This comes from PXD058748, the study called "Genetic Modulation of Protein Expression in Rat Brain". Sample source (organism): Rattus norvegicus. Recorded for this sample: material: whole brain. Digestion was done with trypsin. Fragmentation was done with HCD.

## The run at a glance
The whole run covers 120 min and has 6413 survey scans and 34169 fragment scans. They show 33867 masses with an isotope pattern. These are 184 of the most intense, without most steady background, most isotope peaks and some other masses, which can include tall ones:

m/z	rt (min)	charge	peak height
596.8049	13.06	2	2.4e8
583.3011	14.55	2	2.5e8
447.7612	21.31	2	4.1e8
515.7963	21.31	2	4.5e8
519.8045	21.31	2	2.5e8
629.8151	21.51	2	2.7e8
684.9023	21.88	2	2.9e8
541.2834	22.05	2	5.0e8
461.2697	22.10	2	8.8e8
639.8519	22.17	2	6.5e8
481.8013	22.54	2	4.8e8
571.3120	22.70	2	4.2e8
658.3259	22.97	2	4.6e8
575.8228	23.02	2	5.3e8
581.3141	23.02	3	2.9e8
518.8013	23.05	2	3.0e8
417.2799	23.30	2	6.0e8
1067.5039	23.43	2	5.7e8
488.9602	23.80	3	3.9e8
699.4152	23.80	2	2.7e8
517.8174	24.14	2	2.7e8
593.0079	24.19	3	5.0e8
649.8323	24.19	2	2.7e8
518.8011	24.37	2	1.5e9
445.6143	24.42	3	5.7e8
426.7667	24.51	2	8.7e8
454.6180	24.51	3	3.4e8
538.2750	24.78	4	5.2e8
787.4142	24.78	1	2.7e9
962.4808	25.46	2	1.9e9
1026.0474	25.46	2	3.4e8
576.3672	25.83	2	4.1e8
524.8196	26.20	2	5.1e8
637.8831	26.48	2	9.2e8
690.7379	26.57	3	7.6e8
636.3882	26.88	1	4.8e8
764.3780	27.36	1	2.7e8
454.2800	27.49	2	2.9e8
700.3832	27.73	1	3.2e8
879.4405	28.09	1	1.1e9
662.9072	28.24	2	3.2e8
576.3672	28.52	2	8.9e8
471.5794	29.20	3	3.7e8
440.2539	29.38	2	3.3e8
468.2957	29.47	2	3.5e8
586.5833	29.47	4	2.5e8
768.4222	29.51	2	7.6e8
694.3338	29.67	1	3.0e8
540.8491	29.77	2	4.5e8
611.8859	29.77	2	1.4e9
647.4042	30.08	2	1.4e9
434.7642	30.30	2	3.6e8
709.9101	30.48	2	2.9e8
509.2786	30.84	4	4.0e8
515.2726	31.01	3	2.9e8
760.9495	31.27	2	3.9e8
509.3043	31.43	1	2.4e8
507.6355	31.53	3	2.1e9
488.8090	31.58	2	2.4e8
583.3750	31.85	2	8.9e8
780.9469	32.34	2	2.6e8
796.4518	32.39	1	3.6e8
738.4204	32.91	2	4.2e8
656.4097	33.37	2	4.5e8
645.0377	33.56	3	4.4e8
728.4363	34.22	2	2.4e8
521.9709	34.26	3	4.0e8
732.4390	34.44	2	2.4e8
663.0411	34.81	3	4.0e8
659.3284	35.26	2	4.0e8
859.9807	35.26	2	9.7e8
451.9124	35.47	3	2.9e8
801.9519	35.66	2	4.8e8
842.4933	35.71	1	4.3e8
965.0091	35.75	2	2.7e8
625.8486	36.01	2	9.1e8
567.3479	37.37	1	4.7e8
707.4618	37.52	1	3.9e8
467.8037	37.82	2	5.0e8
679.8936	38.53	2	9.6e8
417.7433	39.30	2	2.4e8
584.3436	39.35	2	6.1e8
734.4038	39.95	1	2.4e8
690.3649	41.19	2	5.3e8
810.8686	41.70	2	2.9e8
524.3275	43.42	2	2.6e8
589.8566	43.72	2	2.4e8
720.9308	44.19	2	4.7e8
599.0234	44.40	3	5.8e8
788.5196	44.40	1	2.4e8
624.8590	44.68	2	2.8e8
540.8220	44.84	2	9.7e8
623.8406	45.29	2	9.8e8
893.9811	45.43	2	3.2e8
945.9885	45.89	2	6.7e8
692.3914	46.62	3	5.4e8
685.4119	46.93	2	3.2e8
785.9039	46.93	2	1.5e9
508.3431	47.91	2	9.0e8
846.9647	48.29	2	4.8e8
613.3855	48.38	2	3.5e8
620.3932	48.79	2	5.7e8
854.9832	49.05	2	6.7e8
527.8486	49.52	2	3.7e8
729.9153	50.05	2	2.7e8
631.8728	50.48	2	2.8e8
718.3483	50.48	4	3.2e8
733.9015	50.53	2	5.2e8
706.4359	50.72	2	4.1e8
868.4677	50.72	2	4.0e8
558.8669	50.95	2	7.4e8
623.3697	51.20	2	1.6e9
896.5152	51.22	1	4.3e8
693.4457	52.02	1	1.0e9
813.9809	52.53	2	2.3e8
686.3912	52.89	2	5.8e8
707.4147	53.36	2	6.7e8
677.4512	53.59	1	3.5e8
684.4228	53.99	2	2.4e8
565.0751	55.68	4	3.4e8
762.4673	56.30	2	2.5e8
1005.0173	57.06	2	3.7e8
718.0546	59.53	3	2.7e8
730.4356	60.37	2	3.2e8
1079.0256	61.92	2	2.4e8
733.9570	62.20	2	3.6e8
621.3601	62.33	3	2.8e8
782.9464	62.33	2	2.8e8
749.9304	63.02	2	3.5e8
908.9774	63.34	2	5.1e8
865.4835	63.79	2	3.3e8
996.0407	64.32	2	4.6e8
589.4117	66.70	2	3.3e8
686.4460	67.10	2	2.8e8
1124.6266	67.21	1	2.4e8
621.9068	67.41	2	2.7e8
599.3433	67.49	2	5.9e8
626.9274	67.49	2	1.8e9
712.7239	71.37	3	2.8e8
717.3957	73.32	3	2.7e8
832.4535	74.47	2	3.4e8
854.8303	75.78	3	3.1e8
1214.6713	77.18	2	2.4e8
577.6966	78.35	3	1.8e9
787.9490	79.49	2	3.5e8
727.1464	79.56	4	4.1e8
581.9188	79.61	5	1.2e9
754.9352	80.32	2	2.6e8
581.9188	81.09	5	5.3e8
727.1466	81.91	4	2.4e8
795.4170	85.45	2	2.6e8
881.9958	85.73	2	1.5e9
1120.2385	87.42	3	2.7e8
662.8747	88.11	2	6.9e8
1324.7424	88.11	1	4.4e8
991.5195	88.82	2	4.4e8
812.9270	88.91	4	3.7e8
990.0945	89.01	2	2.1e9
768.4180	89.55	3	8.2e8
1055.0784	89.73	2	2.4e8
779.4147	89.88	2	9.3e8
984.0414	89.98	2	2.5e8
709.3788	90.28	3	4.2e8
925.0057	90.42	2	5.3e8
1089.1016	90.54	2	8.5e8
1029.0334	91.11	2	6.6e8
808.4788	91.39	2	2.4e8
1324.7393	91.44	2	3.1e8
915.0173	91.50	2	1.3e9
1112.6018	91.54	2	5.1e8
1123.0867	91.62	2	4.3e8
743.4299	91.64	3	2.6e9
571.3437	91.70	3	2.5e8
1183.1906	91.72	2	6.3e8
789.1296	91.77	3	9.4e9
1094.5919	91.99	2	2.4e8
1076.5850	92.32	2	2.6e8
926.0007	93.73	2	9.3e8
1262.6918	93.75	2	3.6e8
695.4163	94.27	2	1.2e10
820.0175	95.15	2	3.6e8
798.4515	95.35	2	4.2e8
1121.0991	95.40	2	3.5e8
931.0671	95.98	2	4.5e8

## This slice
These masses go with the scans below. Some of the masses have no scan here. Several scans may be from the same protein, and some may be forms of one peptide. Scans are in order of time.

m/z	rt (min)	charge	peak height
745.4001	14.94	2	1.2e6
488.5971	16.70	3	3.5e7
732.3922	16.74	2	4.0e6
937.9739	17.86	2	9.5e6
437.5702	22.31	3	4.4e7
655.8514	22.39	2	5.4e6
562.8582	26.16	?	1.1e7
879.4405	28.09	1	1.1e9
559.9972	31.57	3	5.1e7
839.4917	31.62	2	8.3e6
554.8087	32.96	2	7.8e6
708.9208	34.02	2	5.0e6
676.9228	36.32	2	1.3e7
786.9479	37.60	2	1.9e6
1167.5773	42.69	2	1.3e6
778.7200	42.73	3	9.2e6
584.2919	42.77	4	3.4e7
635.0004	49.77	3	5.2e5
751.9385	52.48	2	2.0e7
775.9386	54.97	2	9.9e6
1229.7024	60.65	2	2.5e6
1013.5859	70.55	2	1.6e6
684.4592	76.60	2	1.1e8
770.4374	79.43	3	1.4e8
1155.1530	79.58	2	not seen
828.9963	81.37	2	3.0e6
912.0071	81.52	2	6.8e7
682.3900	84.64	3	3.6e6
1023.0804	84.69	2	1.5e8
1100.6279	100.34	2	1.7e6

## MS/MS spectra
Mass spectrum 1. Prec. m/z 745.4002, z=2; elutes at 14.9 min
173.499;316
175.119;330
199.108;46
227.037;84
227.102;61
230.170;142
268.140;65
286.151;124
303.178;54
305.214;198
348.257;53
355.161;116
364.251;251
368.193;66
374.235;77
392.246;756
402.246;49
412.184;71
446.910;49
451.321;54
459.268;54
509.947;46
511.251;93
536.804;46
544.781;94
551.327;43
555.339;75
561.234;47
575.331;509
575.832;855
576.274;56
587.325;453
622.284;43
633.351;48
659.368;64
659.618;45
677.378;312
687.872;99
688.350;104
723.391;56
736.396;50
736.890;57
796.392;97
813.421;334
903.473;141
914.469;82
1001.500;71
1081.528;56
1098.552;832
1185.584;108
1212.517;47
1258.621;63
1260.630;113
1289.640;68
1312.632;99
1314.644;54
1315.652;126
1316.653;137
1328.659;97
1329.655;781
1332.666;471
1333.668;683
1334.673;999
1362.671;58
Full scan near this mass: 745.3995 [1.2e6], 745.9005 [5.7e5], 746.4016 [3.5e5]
Ions assigned:
175.12: y1
286.15: y2-NH3
303.18: y2
305.21: cleaved tag
355.16: internal-PEQ
364.25: a1
392.25: b1
402.25: y3
412.18: internal-PEQG
459.27: y4
511.25: internal-PEQGV
587.33: y5
659.37: b4-H2O
677.38: b4
736.40: precursor-H2O^2
736.89: precursor-NH3^2
796.39: y7-NH3
813.42: y7
903.47: b6
914.47: y8
1001.50: y9
1081.53: y10-NH3
1098.55: y10
Sequence: [+304.2071]-SPSTPEQGVQR
Certainty: 0.99
From: GRAM domain containing 1B (Gramd1b, A0ABK0LIC7)

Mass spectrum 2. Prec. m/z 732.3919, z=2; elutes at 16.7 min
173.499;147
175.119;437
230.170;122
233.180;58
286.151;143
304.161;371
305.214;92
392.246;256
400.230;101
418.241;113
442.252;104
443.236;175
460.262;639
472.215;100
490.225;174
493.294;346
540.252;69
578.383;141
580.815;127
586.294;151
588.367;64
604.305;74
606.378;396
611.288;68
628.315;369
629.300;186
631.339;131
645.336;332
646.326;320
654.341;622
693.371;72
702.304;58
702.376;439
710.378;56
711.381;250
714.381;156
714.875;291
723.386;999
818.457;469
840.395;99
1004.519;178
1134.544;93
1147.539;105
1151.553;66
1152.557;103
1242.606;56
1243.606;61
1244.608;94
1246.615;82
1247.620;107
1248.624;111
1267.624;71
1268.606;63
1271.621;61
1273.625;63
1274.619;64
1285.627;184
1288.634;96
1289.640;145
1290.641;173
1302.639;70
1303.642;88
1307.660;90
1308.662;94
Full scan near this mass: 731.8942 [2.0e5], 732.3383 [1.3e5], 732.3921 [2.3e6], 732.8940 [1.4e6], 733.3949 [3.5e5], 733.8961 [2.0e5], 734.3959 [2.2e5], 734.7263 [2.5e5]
Ions assigned:
175.12: y1
286.15: y2-H2O
304.16: y2
305.21: cleaved tag
392.25: b1
442.25: y3-H2O
443.24: y3-NH3
460.26: y3
472.22: internal-ADRE
493.29: b2
578.38: a3
580.82: b8^2
588.37: b3-H2O
606.38: b3
628.32: y5-H2O
629.30: y5-NH3
645.34: b9^2
646.33: y5
723.39: precursor-H2O^2
818.46: b5
840.40: y7-H2O
1004.52: b7
Sequence: [+304.2071]-STLPDADRER
Certainty: 0.99
From: Alpha-actinin-4 (Actn4, Q9QXQ0)

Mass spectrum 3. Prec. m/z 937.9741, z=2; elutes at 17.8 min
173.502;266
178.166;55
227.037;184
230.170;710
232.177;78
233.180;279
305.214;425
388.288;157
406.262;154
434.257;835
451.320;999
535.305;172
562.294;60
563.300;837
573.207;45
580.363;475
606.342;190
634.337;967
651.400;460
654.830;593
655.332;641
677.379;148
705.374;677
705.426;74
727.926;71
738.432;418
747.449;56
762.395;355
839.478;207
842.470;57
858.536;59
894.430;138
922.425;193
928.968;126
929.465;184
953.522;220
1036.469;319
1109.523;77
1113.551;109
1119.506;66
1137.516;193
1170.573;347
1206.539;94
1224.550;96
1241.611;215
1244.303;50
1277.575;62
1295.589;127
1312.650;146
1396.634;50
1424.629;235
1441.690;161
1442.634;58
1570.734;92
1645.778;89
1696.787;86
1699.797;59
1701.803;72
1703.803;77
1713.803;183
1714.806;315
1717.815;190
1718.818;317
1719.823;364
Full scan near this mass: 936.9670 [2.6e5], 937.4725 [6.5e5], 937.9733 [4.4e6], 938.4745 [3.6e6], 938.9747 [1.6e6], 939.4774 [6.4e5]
Ions assigned:
305.21: cleaved tag
406.26: a1
434.26: b1
451.32: y1
535.31: a2
563.30: b2
580.36: y2
606.34: a3
634.34: b3
651.40: y3
677.38: a4
705.37: b4
738.43: y4
762.40: b5
839.48: y5
894.43: a6
922.43: b6
928.97: precursor-H2O^2
929.47: precursor-NH3^2
953.52: y6
1036.47: b7
1109.52: a8
1113.55: y7
1119.51: b8-H2O
1137.52: b8
1170.57: y8
1206.54: b9-H2O
1224.55: b9
1241.61: y9
1277.58: b10-H2O
1295.59: b10
1312.65: y10
1396.63: a11
1424.63: b11
1441.69: y11
Sequence: [+304.2071]-EEAAGC[+57.0215]NTSAEK[+304.2071]
Certainty: 0.99
From: Microtubule-associated protein 1A (Map1a, P34926)

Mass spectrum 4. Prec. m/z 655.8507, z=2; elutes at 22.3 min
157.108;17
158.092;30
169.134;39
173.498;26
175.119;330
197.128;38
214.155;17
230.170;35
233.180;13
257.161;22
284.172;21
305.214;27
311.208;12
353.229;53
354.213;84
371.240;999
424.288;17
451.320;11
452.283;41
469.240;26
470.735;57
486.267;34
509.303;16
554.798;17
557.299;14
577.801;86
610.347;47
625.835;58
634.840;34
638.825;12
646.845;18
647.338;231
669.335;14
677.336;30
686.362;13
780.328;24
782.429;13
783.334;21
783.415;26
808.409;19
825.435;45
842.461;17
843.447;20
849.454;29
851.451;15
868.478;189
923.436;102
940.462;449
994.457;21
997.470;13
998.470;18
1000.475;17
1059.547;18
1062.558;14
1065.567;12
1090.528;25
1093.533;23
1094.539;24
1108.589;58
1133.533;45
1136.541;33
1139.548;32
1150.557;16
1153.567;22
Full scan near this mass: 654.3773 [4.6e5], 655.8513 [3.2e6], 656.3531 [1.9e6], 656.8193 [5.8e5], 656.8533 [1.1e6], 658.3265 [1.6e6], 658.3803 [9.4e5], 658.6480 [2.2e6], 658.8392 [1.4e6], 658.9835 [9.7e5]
Ions assigned:
157.11: y1-H2O
158.09: y1-NH3
169.13: internal-PV-CO
175.12: y1
197.13: internal-PV
257.16: y2-NH3
305.21: cleaved tag
353.23: y3-H2O
354.21: y3-NH3
371.24: y3
424.29: a1
452.28: b1
469.24: y4-NH3
470.74: b5^2
486.27: y4
509.30: b2
646.85: precursor-H2O^2
647.34: precursor-NH3^2
669.34: b3
808.41: b4-NH3
825.44: b4
923.44: b5-NH3
940.46: b5
Sequence: [+304.2071]-FGC[+57.0215]RDPVR
Certainty: 0.99
From: Glycogen phosphorylase, brain form (Pygb, P53534) (or a close relative)

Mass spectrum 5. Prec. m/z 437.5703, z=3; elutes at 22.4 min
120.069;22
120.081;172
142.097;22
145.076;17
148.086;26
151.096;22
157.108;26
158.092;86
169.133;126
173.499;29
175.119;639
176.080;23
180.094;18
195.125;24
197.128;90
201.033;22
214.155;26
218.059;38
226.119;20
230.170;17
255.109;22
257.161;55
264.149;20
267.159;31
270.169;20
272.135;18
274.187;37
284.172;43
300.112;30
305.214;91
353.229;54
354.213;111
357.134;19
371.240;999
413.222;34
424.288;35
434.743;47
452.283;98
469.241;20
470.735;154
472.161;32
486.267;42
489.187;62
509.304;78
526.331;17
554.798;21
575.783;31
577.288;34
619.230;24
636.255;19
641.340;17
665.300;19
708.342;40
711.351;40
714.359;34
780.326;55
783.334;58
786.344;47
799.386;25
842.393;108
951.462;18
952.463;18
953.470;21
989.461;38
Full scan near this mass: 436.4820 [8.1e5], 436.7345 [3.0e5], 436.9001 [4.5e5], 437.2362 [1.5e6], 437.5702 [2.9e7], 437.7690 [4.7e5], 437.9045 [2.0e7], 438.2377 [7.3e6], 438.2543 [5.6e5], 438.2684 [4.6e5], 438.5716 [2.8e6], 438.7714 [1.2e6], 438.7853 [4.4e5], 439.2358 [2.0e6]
The same neutral mass as scan 4, in a different charge state and at about the same time. The peaks in common include scan 4's b1, b2, b5^2, y1, y3 and y4.
Ions assigned:
120.08: imm. F
157.11: y1-H2O
158.09: y1-NH3
169.13: internal-PV-CO
175.12: y1
197.13: internal-PV
218.06: internal-GC[+57.0215]
257.16: y2-NH3
272.14: internal-RD
274.19: y2
305.21: cleaved tag
353.23: y3-H2O
354.21: y3-NH3
371.24: y3
413.22: b4^2
424.29: a1
452.28: b1
469.24: y4-NH3
470.74: b5^2
486.27: y4
489.19: internal-GC[+57.0215]RD
509.30: b2
641.34: a3
842.39: y7-NH3
Sequence: [+304.2071]-FGC[+57.0215]RDPVR
Certainty: 0.99
From: Glycogen phosphorylase, brain form (Pygb, P53534) (or a close relative)

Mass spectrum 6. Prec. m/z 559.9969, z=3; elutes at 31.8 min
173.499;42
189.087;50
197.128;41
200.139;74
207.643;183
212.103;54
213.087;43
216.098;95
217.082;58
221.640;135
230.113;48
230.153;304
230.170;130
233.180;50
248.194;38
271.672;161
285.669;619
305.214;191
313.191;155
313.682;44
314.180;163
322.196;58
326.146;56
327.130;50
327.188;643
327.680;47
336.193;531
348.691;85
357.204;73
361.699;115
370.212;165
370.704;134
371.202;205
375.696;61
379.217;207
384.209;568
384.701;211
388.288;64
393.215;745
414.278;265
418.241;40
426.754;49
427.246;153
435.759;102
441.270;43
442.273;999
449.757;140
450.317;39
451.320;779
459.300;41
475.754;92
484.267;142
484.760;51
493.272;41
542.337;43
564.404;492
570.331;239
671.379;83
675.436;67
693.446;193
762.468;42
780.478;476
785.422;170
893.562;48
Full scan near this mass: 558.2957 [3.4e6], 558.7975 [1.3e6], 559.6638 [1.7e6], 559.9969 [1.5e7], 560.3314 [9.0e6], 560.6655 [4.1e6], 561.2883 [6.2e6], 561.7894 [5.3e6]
Ions assigned:
189.09: internal-SE-CO
212.10: internal-QT-H2O
216.10: internal-TN
217.08: internal-SE
221.64: b1^2
230.11: internal-QT
285.67: b2^2
305.21: cleaved tag
327.19: b3-H2O^2
327.68: b3-NH3^2
336.19: b3^2
384.21: b4-H2O^2
384.70: b4-NH3^2
393.22: b4^2
414.28: a1
442.27: b1
449.76: b5^2
451.32: y1
484.27: b6-H2O^2
484.76: b6-NH3^2
493.27: b6^2
542.34: a2
564.40: y2
570.33: b2
671.38: b3
675.44: y3-H2O
693.45: y3
762.47: y4-H2O
780.48: y4
785.42: b4
893.56: y5
Sequence: [+304.2071]-HQTNISELK[+304.2071]
Certainty: 0.99
From: Erythrocyte membrane protein band 4.1-like 3 (Epb41l3, A0A8I6AUN0)

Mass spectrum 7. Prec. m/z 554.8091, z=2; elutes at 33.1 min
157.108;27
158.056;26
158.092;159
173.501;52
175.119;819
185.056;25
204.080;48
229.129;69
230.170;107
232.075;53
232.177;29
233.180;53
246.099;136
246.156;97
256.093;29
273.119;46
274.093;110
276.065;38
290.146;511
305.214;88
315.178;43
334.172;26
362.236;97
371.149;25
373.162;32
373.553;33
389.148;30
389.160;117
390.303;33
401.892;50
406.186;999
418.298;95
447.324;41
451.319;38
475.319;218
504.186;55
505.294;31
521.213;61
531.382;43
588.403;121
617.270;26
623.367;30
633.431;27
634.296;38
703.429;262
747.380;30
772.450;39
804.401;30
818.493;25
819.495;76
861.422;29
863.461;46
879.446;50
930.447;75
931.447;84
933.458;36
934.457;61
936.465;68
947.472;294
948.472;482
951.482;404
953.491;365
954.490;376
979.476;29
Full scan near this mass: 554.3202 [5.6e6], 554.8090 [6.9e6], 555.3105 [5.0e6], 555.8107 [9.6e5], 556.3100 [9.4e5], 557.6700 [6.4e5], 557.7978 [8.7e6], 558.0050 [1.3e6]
Ions assigned:
157.11: y1-H2O
158.09: y1-NH3
175.12: y1
204.08: internal-C[+57.0215]A-CO
229.13: y2-NH3
232.08: internal-C[+57.0215]A
246.16: y2
276.07: internal-DC[+57.0215]
305.21: cleaved tag
362.24: b1
389.15: internal-LDC[+57.0215]
389.16: y3-NH3
406.19: y3
447.32: a2
475.32: b2
504.19: y4-NH3
521.21: y4
588.40: b3
617.27: y5-NH3
634.30: y5
703.43: b4
747.38: y6
863.46: b5
Sequence: [+304.2071]-GLLDC[+57.0215]AR
Certainty: 0.99
From: Calcium-independent mitochondrial carrier protein SCaMC-3L (Slc25a41, B8ZHC9)

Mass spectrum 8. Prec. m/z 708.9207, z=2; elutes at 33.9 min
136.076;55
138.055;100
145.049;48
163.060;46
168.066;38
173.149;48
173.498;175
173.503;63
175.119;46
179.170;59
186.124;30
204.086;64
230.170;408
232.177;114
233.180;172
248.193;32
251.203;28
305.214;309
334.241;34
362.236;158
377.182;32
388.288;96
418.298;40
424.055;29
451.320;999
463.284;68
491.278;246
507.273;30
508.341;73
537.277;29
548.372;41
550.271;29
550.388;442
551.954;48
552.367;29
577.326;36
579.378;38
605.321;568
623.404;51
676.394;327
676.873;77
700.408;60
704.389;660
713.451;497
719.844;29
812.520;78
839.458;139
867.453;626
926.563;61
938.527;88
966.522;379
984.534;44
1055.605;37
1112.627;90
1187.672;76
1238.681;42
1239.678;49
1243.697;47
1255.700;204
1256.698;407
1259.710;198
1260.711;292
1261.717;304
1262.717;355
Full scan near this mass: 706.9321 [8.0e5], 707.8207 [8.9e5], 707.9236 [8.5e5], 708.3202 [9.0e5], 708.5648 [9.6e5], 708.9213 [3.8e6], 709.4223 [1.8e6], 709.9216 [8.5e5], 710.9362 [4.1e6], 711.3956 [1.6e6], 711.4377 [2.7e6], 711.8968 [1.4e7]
Ions assigned:
136.08: imm. Y
305.21: cleaved tag
334.24: a1
362.24: b1
377.18: internal-NVY
451.32: y1
463.28: a2
491.28: b2
550.39: y2
577.33: a3
605.32: b3
676.39: a4
700.41: precursor-NH3^2
704.39: b4
713.45: y3
812.52: y4
839.46: a5
867.45: b5
926.56: y5
938.53: a6
966.52: b6
1055.61: y6
Sequence: [+304.2071]-GENVYVK[+304.2071]
Certainty: 0.99
From: Erythrocyte membrane protein band 4.1-like 3 (Epb41l3, A0A8I6AUN0)

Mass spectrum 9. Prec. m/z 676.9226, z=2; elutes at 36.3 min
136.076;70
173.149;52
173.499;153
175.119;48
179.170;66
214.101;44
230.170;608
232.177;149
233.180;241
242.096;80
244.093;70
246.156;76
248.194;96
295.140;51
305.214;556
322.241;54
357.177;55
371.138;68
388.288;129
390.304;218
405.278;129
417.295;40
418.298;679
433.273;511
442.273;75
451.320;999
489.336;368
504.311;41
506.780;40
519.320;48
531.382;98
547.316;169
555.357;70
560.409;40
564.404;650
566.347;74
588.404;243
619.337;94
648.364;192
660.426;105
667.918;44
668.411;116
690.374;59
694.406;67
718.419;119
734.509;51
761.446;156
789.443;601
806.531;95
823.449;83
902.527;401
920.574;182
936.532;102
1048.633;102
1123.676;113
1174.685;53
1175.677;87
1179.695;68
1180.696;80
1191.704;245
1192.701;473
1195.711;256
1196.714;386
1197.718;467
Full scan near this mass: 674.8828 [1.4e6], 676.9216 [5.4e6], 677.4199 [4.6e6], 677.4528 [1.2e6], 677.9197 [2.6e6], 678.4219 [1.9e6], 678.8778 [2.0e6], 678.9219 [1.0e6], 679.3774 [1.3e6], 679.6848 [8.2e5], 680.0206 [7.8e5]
Ions assigned:
305.21: cleaved tag
357.18: internal-ADAV
405.28: a1
433.27: b1
451.32: y1
504.31: b2
564.40: y2
619.34: b3
667.92: precursor-H2O^2
668.41: precursor-NH3^2
690.37: b4
734.51: y4
761.45: a5
789.44: b5
902.53: b6
920.57: y6
Sequence: [+304.2071]-QADAVLK[+304.2071]
Certainty: 0.99
From: Apolipoprotein B-100 (Apob, Q7TMA5)

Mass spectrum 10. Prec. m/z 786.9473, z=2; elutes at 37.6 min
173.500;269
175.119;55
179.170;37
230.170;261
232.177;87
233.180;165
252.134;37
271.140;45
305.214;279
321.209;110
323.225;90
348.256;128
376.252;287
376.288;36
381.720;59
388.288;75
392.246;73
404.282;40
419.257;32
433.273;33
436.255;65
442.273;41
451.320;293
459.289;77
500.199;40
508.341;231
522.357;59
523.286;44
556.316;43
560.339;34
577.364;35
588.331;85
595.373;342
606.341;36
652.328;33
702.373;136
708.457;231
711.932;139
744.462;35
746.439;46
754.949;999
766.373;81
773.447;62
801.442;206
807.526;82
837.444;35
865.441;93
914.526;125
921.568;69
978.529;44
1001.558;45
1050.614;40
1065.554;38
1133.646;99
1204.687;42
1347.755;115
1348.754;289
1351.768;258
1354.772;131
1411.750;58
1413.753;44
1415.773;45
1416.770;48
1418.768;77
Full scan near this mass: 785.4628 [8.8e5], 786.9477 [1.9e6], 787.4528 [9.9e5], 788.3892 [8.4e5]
Ions assigned:
305.21: cleaved tag
348.26: a1
376.25: b1
451.32: y1
459.29: b2-CH4SO
508.34: y2
523.29: b2
577.36: y3-H2O
588.33: b3-CH4SO
595.37: y3
652.33: b3
702.37: b4-CH4SO
708.46: y4
754.95: precursor-CH4SO^2
766.37: b4
801.44: b5-CH4SO
807.53: y5
837.44: a5
865.44: b5
914.53: b6-CH4SO
921.57: y6
978.53: b6
1001.56: b7-CH4SO
1050.61: y7
1065.55: b7
1133.65: y8-CH4SO
Sequence: [+304.2071]-AM[+15.9949]ENVLSGK[+304.2071]
Certainty: 0.99
From: NADH dehydrogenase [ubiquinone] 1 alpha subcomplex subunit 2 (Ndufa2, D3ZS58)

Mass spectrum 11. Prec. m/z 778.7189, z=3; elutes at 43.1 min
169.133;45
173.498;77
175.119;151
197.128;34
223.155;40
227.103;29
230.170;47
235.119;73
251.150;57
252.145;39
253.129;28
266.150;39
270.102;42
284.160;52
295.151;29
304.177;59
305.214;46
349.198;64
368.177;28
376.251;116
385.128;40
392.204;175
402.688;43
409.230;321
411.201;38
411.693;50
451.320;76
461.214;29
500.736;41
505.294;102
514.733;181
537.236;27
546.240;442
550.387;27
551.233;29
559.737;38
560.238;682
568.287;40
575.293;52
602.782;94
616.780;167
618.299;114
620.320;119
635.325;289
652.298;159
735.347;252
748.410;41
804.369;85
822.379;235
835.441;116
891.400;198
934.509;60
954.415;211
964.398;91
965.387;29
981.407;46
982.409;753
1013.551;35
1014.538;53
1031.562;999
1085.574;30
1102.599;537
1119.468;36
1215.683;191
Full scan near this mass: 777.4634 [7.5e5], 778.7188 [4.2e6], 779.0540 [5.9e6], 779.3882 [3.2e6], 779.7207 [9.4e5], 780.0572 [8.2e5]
Ions assigned:
169.13: internal-PV-CO
175.12: y1
197.13: internal-PV
223.16: internal-HL-CO
227.10: internal-PE
235.12: internal-PH
251.15: internal-HL
266.15: internal-PVS-H2O
284.16: internal-PVS
295.15: y2-NH3
305.21: cleaved tag
376.25: b1
385.13: internal-SC[+57.0215]H
392.20: y3-NH3
409.23: y3
461.21: internal-PEPH
505.29: b2
551.23: b7-H2O^2
560.24: b7^2
616.78: b8^2
618.30: y5-NH3
620.32: b3
635.33: y5
652.30: b9^2
735.35: b4
748.41: y6
804.37: b5-H2O
822.38: b5
835.44: y7
934.51: y8
954.42: a6
964.40: b6-H2O
982.41: b6
1013.55: y9-H2O
1014.54: y9-NH3
1031.56: y9
1085.57: y10-NH3
1102.60: y10
1119.47: b7
1215.68: y11
Sequence: [+304.2071]-AEDDSC[+57.0215]HLAPVSIPEPHR
Certainty: 0.99
From: Microtubule-associated protein 1A (Map1a, P34926)

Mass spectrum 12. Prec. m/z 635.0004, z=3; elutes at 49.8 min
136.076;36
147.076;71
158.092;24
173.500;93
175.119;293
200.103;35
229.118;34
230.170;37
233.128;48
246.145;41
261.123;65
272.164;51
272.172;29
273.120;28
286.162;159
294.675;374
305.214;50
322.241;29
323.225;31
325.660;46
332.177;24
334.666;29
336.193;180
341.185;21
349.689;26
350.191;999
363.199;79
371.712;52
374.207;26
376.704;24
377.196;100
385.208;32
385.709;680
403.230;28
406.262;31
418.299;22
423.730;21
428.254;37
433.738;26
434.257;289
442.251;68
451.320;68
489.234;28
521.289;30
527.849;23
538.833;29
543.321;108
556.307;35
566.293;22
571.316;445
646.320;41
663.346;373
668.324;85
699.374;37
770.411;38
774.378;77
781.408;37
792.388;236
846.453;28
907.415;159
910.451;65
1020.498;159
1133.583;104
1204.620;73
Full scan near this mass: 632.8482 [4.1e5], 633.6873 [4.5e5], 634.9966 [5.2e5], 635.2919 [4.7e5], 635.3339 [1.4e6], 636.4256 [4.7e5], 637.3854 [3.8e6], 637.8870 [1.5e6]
Ions assigned:
136.08: imm. Y
158.09: y1-NH3
175.12: y1
200.10: internal-QA
229.12: internal-LD
233.13: internal-PY-CO
261.12: internal-PY
273.12: y2-NH3
286.16: b2^2
305.21: cleaved tag
332.18: y5^2
341.19: b3-H2O^2
350.19: b3^2
374.21: internal-PYL
376.70: b4-H2O^2
377.20: b4-NH3^2
385.71: b4^2
403.23: y3
406.26: a1
433.74: b5-NH3^2
434.26: b1
442.25: b5^2
489.23: internal-PYLD
543.32: a2
556.31: b7^2
566.29: y4
571.32: b2
646.32: y5-NH3
663.35: y5
699.37: b3
770.41: b4
774.38: y6-H2O
792.39: y6
907.42: y7
1020.50: y8
1133.58: y9
1204.62: y10
Sequence: [+304.2071]-EHQALLDEPYLDR
Certainty: 0.99
From: Histone deacetylase 4 (Hdac4, Q99P99)

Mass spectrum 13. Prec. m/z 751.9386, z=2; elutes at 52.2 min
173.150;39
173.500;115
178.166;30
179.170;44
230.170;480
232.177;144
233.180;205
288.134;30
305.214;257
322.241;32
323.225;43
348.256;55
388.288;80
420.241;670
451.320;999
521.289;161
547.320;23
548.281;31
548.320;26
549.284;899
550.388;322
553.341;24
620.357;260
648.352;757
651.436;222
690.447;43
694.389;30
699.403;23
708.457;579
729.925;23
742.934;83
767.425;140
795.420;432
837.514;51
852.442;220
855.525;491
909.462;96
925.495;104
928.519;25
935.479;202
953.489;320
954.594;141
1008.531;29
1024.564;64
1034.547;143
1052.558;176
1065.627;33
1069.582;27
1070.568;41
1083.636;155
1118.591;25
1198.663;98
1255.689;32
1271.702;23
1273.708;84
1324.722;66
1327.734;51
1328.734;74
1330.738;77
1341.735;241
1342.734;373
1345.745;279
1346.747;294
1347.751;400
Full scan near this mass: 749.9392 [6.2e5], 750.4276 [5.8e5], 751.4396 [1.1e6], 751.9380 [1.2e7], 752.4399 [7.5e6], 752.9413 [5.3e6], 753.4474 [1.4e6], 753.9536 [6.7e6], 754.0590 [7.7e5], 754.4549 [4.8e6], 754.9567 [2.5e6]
Ions assigned:
305.21: cleaved tag
420.24: b1
451.32: y1
521.29: a2
549.28: b2
550.39: y2
620.36: a3
648.35: b3
651.44: y3
690.45: y4-H2O
708.46: y4
742.93: precursor-H2O^2
767.43: a4
795.42: b4
837.51: y5-H2O
852.44: b5
855.53: y5
925.50: a6
935.48: b6-H2O
953.49: b6
954.59: y6
1024.56: a7
1034.55: b7-H2O
1052.56: b7
1065.63: y7-H2O
1083.64: y7
Sequence: [+304.2071]-DEVFGTVK[+304.2071]
Certainty: 0.99
From: Twinfilin-1 (Twf1, Q5RJR2)

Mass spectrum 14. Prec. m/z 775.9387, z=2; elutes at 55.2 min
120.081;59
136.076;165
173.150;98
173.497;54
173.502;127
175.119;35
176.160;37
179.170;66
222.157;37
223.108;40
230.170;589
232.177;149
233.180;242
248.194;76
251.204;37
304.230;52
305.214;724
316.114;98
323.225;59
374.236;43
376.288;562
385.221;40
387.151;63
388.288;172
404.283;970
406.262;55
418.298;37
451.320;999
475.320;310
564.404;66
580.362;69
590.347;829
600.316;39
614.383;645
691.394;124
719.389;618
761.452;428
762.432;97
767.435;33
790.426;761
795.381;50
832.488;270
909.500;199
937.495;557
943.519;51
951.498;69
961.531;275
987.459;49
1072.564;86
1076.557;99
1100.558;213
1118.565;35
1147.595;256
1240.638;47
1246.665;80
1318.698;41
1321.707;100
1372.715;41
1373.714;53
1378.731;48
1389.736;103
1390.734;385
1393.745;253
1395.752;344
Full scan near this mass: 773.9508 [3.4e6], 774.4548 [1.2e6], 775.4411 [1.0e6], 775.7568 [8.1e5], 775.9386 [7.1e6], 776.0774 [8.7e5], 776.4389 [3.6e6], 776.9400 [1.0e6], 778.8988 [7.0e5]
Ions assigned:
120.08: imm. F
136.08: imm. Y
305.21: cleaved tag
316.11: internal-ADE
376.29: a1
387.15: internal-ADEA
404.28: b1
451.32: y1
475.32: b2
590.35: b3
614.38: y2
691.39: a4
719.39: b4
761.45: y3
762.43: a5
790.43: b5
832.49: y4
909.50: a6
937.50: b6
943.52: y5-H2O
961.53: y5
1072.56: a7
1076.56: y6
1100.56: b7
1147.60: y7
Sequence: [+304.2071]-VADEAFYK[+304.2071]
Certainty: 0.99
From: Clathrin light chain A (Clta, P08081)

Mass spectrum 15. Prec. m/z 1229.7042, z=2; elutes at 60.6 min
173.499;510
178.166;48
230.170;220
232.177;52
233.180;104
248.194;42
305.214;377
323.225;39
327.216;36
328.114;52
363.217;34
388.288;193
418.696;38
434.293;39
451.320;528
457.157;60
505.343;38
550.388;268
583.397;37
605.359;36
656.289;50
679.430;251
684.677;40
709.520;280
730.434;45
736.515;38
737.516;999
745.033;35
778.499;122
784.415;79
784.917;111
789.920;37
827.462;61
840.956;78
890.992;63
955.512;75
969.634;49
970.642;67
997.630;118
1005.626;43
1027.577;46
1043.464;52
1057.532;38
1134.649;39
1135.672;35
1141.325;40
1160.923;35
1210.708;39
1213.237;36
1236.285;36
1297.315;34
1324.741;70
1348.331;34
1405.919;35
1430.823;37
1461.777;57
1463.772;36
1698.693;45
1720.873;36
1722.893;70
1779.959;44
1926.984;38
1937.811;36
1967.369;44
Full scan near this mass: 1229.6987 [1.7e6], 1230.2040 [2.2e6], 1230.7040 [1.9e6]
Ions assigned:
305.21: cleaved tag
328.11: internal-PDD
434.29: y1-NH3
451.32: y1
457.16: internal-PDDE
550.39: y2
679.43: y3
709.52: a1
737.52: b1
778.50: y4
784.42: b8^2
784.92: b8^2 iso1
840.96: b9^2
969.63: a3
997.63: b3
1005.63: y6
1324.74: b6
1461.78: y10
Sequence: [+304.2071]-K[+304.2071]PYPDDENLVEVK[+304.2071]
Certainty: 0.99
From: Aminopeptidase (Npepps, F1M9V7)

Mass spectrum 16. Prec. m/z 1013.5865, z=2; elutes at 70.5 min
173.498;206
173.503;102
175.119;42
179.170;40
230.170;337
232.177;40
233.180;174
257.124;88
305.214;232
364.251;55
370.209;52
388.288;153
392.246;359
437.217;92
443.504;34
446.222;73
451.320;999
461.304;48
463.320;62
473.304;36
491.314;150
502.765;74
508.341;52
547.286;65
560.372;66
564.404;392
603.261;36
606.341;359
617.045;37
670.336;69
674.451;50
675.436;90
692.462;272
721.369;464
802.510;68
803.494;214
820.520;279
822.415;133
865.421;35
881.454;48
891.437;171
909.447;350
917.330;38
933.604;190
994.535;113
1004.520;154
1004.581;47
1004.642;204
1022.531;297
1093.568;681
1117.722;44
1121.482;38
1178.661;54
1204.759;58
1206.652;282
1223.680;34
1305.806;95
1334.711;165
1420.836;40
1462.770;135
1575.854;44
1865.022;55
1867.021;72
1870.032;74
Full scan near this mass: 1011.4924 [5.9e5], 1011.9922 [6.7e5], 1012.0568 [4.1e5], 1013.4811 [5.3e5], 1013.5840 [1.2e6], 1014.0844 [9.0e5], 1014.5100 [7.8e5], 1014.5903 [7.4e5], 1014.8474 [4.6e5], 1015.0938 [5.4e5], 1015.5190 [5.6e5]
Ions assigned:
257.12: internal-QQ
305.21: cleaved tag
364.25: a1
370.21: internal-IQQ
392.25: b1
451.32: y1
463.32: a2
473.30: b2-H2O
491.31: b2
564.40: y2
606.34: b3
674.45: y3-H2O
675.44: y3-NH3
692.46: y3
721.37: b4
802.51: y4-H2O
803.49: y4-NH3
820.52: y4
822.42: b5
881.45: a6
891.44: b6-H2O
909.45: b6
933.60: y5
994.54: a7
1004.52: b7-H2O
1004.58: precursor-H2O^2
1004.64: y6
1022.53: b7
1093.57: b8
1117.72: y7
1178.66: a9
1204.76: y8
1206.65: b9
1305.81: y9
1334.71: b10
1420.84: y10
1462.77: b11
1575.85: b12
Sequence: [+304.2071]-SVDDTSLAIQQIK[+304.2071]
Certainty: 0.99
From: Collectin-12 (Colec12, Q4V885)

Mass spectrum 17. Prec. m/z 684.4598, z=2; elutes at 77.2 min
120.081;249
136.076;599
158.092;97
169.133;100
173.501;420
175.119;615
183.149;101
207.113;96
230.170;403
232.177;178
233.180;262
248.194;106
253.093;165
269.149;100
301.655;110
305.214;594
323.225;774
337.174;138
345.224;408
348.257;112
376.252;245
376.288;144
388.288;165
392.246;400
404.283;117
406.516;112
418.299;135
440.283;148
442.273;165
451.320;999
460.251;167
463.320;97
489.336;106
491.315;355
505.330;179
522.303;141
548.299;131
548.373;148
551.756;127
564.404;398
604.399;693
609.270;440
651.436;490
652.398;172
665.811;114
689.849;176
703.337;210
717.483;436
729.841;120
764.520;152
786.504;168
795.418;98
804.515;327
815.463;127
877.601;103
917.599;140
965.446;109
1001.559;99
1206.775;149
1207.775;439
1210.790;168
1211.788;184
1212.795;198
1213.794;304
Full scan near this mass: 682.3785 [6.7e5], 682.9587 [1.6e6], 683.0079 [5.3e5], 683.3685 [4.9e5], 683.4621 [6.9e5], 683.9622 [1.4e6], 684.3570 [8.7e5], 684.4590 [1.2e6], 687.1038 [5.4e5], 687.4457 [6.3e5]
Ions assigned:
305.21: cleaved tag
392.25: b1
451.32: y1
463.32: a2
491.32: b2
564.40: y2
604.40: b3
651.44: y3
717.48: b4
764.52: y4
786.50: b5-H2O
804.52: b5
877.60: y5
917.60: b6
Sequence: [+304.2071]-SVLISLK[+304.2071]
Certainty: 0.85
Other contenders: [+304.2071]-SVIISIK[+304.2071], probability 0.10
The I/L forms fit the peaks equally well.
From: Clathrin light chain A (Clta, P08081)

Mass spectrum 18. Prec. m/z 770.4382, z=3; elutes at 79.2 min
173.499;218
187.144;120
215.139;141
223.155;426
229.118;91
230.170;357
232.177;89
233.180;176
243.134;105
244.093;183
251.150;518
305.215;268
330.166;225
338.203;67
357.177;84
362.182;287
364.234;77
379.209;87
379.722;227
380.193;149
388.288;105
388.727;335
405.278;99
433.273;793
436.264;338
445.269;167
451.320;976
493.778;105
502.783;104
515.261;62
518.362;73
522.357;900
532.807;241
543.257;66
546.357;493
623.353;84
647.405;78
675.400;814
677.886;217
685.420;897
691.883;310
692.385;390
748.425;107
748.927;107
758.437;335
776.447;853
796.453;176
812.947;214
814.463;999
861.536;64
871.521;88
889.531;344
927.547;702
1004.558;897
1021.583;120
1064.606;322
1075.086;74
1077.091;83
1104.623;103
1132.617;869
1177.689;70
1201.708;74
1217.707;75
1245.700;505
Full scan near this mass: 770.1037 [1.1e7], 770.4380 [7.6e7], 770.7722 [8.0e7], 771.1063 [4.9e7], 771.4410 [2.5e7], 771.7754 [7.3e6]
Ions assigned:
187.14: internal-TI-CO
215.14: internal-TI
223.16: internal-LH-CO
229.12: internal-ID
243.13: internal-LE
244.09: internal-DQ
251.15: internal-LH
305.22: cleaved tag
330.17: internal-TID
357.18: internal-IDQ
362.18: internal-HLE-H2O
364.23: internal-LHL
379.21: internal-QLH
380.19: internal-HLE
405.28: a1
433.27: b1
451.32: y1
518.36: a2
522.36: y2
532.81: y6^2
543.26: internal-HLEY
546.36: b2
647.41: a3
675.40: b3
685.42: y3
691.88: b9^2
692.39: b9^2 iso1
748.43: b10^2
748.93: b10^2 iso1
758.44: b4-H2O
776.45: b4
796.45: y4-H2O
812.95: b11^2
814.46: y4
861.54: a5
871.52: b5-H2O
889.53: b5
927.55: y5
1004.56: b6
1064.61: y6
1104.62: a7
1132.62: b7
1177.69: y7
1217.71: a8
1245.70: b8
Sequence: [+304.2071]-QLETIDQLHLEYAK[+304.2071]
Certainty: 0.99
From: Alpha-actinin-4 (Actn4, Q9QXQ0)

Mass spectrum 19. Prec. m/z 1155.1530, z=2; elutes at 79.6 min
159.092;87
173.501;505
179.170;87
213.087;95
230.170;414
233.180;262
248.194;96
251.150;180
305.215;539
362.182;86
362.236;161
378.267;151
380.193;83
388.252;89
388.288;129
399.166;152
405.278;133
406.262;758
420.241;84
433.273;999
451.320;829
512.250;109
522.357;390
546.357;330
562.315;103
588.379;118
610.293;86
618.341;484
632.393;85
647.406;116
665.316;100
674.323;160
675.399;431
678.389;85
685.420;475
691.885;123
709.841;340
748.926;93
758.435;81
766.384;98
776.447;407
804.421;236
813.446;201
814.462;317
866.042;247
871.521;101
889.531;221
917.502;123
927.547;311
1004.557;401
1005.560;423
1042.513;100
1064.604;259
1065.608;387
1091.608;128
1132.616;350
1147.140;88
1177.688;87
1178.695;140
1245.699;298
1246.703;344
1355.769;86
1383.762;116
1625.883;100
Same neutral mass as scan 18, in a different charge state and at about the same time. The peaks in common include scan 18's b9^2, y1, y2, y3, y4, y5, y6 and y7.
Ions assigned:
251.15: internal-LH
305.22: cleaved tag
362.18: internal-HLE-H2O
380.19: internal-HLE
405.28: a1
433.27: b1
451.32: y1
522.36: y2
546.36: b2
647.41: a3
675.40: b3
685.42: y3
691.89: b9^2
758.44: b4-H2O
776.45: b4
814.46: y4
871.52: b5-H2O
889.53: b5
927.55: y5
1004.56: b6
1005.56: b6 iso1
1064.60: y6
1132.62: b7
1177.69: y7
1245.70: b8
1246.70: b8 iso1
Sequence: [+304.2071]-QLETIDQLHLEYAK[+304.2071]
Certainty: 0.99
From: Alpha-actinin-4 (Actn4, Q9QXQ0)

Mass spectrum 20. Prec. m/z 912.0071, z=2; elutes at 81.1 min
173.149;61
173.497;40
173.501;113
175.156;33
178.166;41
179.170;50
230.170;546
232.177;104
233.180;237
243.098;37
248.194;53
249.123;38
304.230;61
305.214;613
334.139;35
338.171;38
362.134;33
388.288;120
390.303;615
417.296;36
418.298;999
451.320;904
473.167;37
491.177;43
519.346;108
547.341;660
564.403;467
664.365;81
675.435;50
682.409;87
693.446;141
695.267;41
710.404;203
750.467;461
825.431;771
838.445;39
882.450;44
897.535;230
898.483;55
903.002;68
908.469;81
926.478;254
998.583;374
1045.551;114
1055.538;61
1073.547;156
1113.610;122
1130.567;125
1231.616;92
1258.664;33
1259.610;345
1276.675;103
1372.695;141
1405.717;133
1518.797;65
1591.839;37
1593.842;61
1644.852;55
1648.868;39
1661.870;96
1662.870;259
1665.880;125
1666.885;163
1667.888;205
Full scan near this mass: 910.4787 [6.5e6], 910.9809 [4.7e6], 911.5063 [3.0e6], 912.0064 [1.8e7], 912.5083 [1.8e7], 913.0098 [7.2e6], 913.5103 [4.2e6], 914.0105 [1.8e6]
Ions assigned:
249.12: internal-TF
305.21: cleaved tag
334.14: internal-FGE
390.30: a1
418.30: b1
451.32: y1
519.35: a2
547.34: b2
564.40: y2
675.44: y3-H2O
682.41: a3
693.45: y3
710.40: b3
750.47: y4
825.43: b4
897.54: y5
898.48: a5
903.00: precursor-H2O^2
908.47: b5-H2O
926.48: b5
998.58: y6
1045.55: a6
1055.54: b6-H2O
1073.55: b6
1113.61: y7
1130.57: b7
1231.62: a8
1258.66: y8-H2O
1259.61: b8
1276.68: y8
1372.70: b9
1405.72: y9
Sequence: [+304.2071]-IEYDTFGELK[+304.2071]
Certainty: 0.99
From: Fumarate hydratase, mitochondrial (Fh, P14408)

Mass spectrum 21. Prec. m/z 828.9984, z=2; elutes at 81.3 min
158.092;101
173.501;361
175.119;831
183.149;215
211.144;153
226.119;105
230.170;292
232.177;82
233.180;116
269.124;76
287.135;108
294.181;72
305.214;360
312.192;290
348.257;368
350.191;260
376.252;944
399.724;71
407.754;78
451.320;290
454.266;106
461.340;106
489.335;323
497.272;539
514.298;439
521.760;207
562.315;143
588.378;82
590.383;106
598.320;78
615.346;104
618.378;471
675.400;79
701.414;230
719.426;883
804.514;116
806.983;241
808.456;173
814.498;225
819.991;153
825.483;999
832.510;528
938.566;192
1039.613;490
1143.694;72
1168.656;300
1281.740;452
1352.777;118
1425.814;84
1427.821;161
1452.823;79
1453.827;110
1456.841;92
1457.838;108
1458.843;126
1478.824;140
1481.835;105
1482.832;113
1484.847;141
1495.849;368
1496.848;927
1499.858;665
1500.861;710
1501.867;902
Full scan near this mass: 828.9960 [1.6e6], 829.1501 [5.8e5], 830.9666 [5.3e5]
Ions assigned:
158.09: y1-NH3
175.12: y1
183.15: internal-IP-CO
211.14: internal-IP
287.14: y2-NH3
294.18: internal-TIP-H2O
305.21: cleaved tag
312.19: internal-TIP
348.26: a1
376.25: b1
461.34: a2
489.34: b2
497.27: y4-NH3
514.30: y4
590.38: a3
598.32: y5-NH3
615.35: y5
618.38: b3
701.41: b4-H2O
719.43: b4
804.51: a5
808.46: y7-NH3
814.50: b5-H2O
819.99: precursor-H2O^2
825.48: y7
832.51: b5
938.57: y8
1039.61: y9
1143.69: b8
1168.66: y10
1281.74: y11
Sequence: [+304.2071]-ALETIPITPIER
Certainty: 0.99
From: Bridge-like lipid transfer protein family member 1 (Bltp1, F1LVK0)

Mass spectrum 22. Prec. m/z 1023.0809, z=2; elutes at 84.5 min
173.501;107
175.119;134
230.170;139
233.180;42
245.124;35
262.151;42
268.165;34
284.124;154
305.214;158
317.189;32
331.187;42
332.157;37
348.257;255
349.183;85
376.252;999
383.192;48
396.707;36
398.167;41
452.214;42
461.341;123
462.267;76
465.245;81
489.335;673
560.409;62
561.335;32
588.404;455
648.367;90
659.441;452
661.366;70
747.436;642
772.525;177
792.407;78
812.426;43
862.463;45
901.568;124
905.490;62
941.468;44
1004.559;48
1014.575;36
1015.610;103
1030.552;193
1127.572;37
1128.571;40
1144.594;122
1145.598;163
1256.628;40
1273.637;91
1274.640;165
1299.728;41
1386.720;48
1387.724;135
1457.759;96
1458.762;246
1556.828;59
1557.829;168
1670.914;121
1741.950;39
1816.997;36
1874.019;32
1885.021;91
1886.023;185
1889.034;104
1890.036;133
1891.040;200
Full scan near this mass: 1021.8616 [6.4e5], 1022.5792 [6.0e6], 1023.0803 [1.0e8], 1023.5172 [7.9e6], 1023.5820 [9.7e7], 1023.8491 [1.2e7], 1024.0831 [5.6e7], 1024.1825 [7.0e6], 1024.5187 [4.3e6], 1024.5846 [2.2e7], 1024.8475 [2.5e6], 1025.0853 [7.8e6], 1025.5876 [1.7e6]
Ions assigned:
175.12: y1
245.12: y2-NH3
262.15: y2
284.12: internal-PAD
305.21: cleaved tag
332.16: y3-NH3
348.26: a1
349.18: y3
376.25: b1
383.19: internal-PADV
398.17: internal-NPAD
461.34: a2
462.27: y4
489.34: b2
560.41: a3
561.34: y5
588.40: b3
648.37: y6
659.44: b4
747.44: y7
772.53: b5
862.46: y8
901.57: b6
1014.58: precursor-NH3^2
1015.61: b7
1030.55: y10
1127.57: y11-NH3
1128.57: y11-NH3 iso1
1144.59: y11
1145.60: y11 iso1
1273.64: y12
1386.72: y13
1457.76: y14
1556.83: y15
Sequence: [+304.2071]-AIVAIENPADVSVISSR
Certainty: 0.99
From: Small ribosomal subunit protein uS2 (Rpsa, P38983)
Likely also present: [+304.2071]-C[+57.0215]PVMLVVGDNAPAEDGVVEC[+57.0215]NSK[+304.2071]/3 at m/z 1023.51, with b3 661.37, b4 792.41, y4 812.43, b5 905.49, y5 941.47, b6 1004.56

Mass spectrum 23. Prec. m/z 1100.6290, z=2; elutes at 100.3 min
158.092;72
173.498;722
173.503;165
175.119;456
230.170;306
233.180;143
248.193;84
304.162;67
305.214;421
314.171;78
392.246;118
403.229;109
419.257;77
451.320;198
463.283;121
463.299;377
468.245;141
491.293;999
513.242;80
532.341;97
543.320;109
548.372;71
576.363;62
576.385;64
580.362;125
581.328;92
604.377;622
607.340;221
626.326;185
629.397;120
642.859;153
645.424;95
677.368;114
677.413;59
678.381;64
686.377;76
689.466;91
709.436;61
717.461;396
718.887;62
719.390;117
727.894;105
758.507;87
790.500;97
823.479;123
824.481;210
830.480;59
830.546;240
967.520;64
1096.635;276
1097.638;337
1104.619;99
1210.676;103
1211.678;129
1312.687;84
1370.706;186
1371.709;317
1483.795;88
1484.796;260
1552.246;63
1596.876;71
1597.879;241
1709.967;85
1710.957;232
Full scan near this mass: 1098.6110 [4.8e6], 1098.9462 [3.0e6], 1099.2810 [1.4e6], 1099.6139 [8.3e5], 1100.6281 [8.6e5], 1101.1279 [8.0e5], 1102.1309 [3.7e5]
Ions assigned:
158.09: y1-NH3
175.12: y1
304.16: y2
305.21: cleaved tag
314.17: internal-LAE
403.23: y3
463.30: a1
468.25: internal-PGLAE
491.29: b1
576.39: a2
581.33: internal-PGLAEI
604.38: b2
629.40: y5
689.47: a3
717.46: b3
830.55: b4
1096.64: y10
1097.64: y10 iso1
1104.62: b6
1210.68: y11
1211.68: y11 iso1
1370.71: y12
1483.80: y13
1596.88: y14
1709.97: y15
Sequence: [+304.2071]-WLLLC[+57.0215]NPGLAEIIVER
Certainty: 0.99
From: Glycogen phosphorylase, brain form (Pygb, P53534)
Likely also present: [+304.2071]-SALTLVMGALDNPNPILR/2 at m/z 1100.13, with b2 463.28, b3 576.36, b4 677.41, y6 709.44, b5 790.50, y7 823.48

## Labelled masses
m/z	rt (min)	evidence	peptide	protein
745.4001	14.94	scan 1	[+304.2071]-SPSTPEQGVQR	Gramd1b
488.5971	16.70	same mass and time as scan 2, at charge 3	[+304.2071]-STLPDADRER	Actn4
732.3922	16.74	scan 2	[+304.2071]-STLPDADRER	Actn4
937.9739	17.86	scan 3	[+304.2071]-EEAAGC[+57.0215]NTSAEK[+304.2071]	Map1a
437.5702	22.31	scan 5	[+304.2071]-FGC[+57.0215]RDPVR	Pygb (or a close relative)
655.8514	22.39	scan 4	[+304.2071]-FGC[+57.0215]RDPVR	Pygb (or a close relative)
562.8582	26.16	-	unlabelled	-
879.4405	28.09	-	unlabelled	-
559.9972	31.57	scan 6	[+304.2071]-HQTNISELK[+304.2071]	Epb41l3
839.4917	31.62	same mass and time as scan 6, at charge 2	[+304.2071]-HQTNISELK[+304.2071]	Epb41l3
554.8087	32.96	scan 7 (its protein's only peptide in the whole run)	[+304.2071]-GLLDC[+57.0215]AR	Slc25a41 (rests on one peptide)
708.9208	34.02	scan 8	[+304.2071]-GENVYVK[+304.2071]	Epb41l3
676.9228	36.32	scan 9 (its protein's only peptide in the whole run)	[+304.2071]-QADAVLK[+304.2071]	Apob (rests on one peptide)
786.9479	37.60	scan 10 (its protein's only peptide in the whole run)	[+304.2071]-AM[+15.9949]ENVLSGK[+304.2071]	Ndufa2 (rests on one peptide)
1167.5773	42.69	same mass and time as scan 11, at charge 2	[+304.2071]-AEDDSC[+57.0215]HLAPVSIPEPHR	Map1a
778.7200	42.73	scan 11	[+304.2071]-AEDDSC[+57.0215]HLAPVSIPEPHR	Map1a
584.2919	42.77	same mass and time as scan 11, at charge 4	[+304.2071]-AEDDSC[+57.0215]HLAPVSIPEPHR	Map1a
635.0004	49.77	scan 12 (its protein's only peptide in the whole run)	[+304.2071]-EHQALLDEPYLDR	Hdac4 (rests on one peptide)
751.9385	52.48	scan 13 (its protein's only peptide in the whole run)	[+304.2071]-DEVFGTVK[+304.2071]	Twf1 (rests on one peptide)
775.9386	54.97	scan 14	[+304.2071]-VADEAFYK[+304.2071]	Clta
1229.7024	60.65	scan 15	[+304.2071]-K[+304.2071]PYPDDENLVEVK[+304.2071]	Npepps
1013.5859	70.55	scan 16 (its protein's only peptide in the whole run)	[+304.2071]-SVDDTSLAIQQIK[+304.2071]	Colec12 (rests on one peptide)
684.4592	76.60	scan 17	[+304.2071]-SVLISLK[+304.2071]	Clta
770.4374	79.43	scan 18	[+304.2071]-QLETIDQLHLEYAK[+304.2071]	Actn4
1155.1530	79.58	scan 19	[+304.2071]-QLETIDQLHLEYAK[+304.2071]	Actn4
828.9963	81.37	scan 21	[+304.2071]-ALETIPITPIER	Bltp1
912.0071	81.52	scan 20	[+304.2071]-IEYDTFGELK[+304.2071]	Fh
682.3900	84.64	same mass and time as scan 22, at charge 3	[+304.2071]-AIVAIENPADVSVISSR	Rpsa
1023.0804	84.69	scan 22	[+304.2071]-AIVAIENPADVSVISSR	Rpsa
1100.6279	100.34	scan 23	[+304.2071]-WLLLC[+57.0215]NPGLAEIIVER	Pygb

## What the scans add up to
- Scans 2, 18 and 19: 2 peptides of Alpha-actinin-4 (Actn4, Q9QXQ0). These scans cover residues 522-535 and 575-584 of its 911 residues.
- Scans 3 and 11: 2 peptides of Microtubule-associated protein 1A (Map1a, P34926). These scans cover residues 1231-1248 and 1970-1981 of its 2774 residues.
- Scans 4, 5 and 23: 2 peptides of Glycogen phosphorylase, brain form (Pygb, P53534). These scans cover residues 317-324 and 492-507 of its 838 residues. 1 of the peptides could also come from a close relative.
- Scans 6 and 8: 2 peptides of Erythrocyte membrane protein band 4.1-like 3 (Epb41l3, A0A8I6AUN0). These scans cover residues 544-550 and 569-577 of its 927 residues.
- Scans 14 and 17: 2 peptides of Clathrin light chain A (Clta, P08081). These scans cover residues 163-170 and 236-242 of its 248 residues.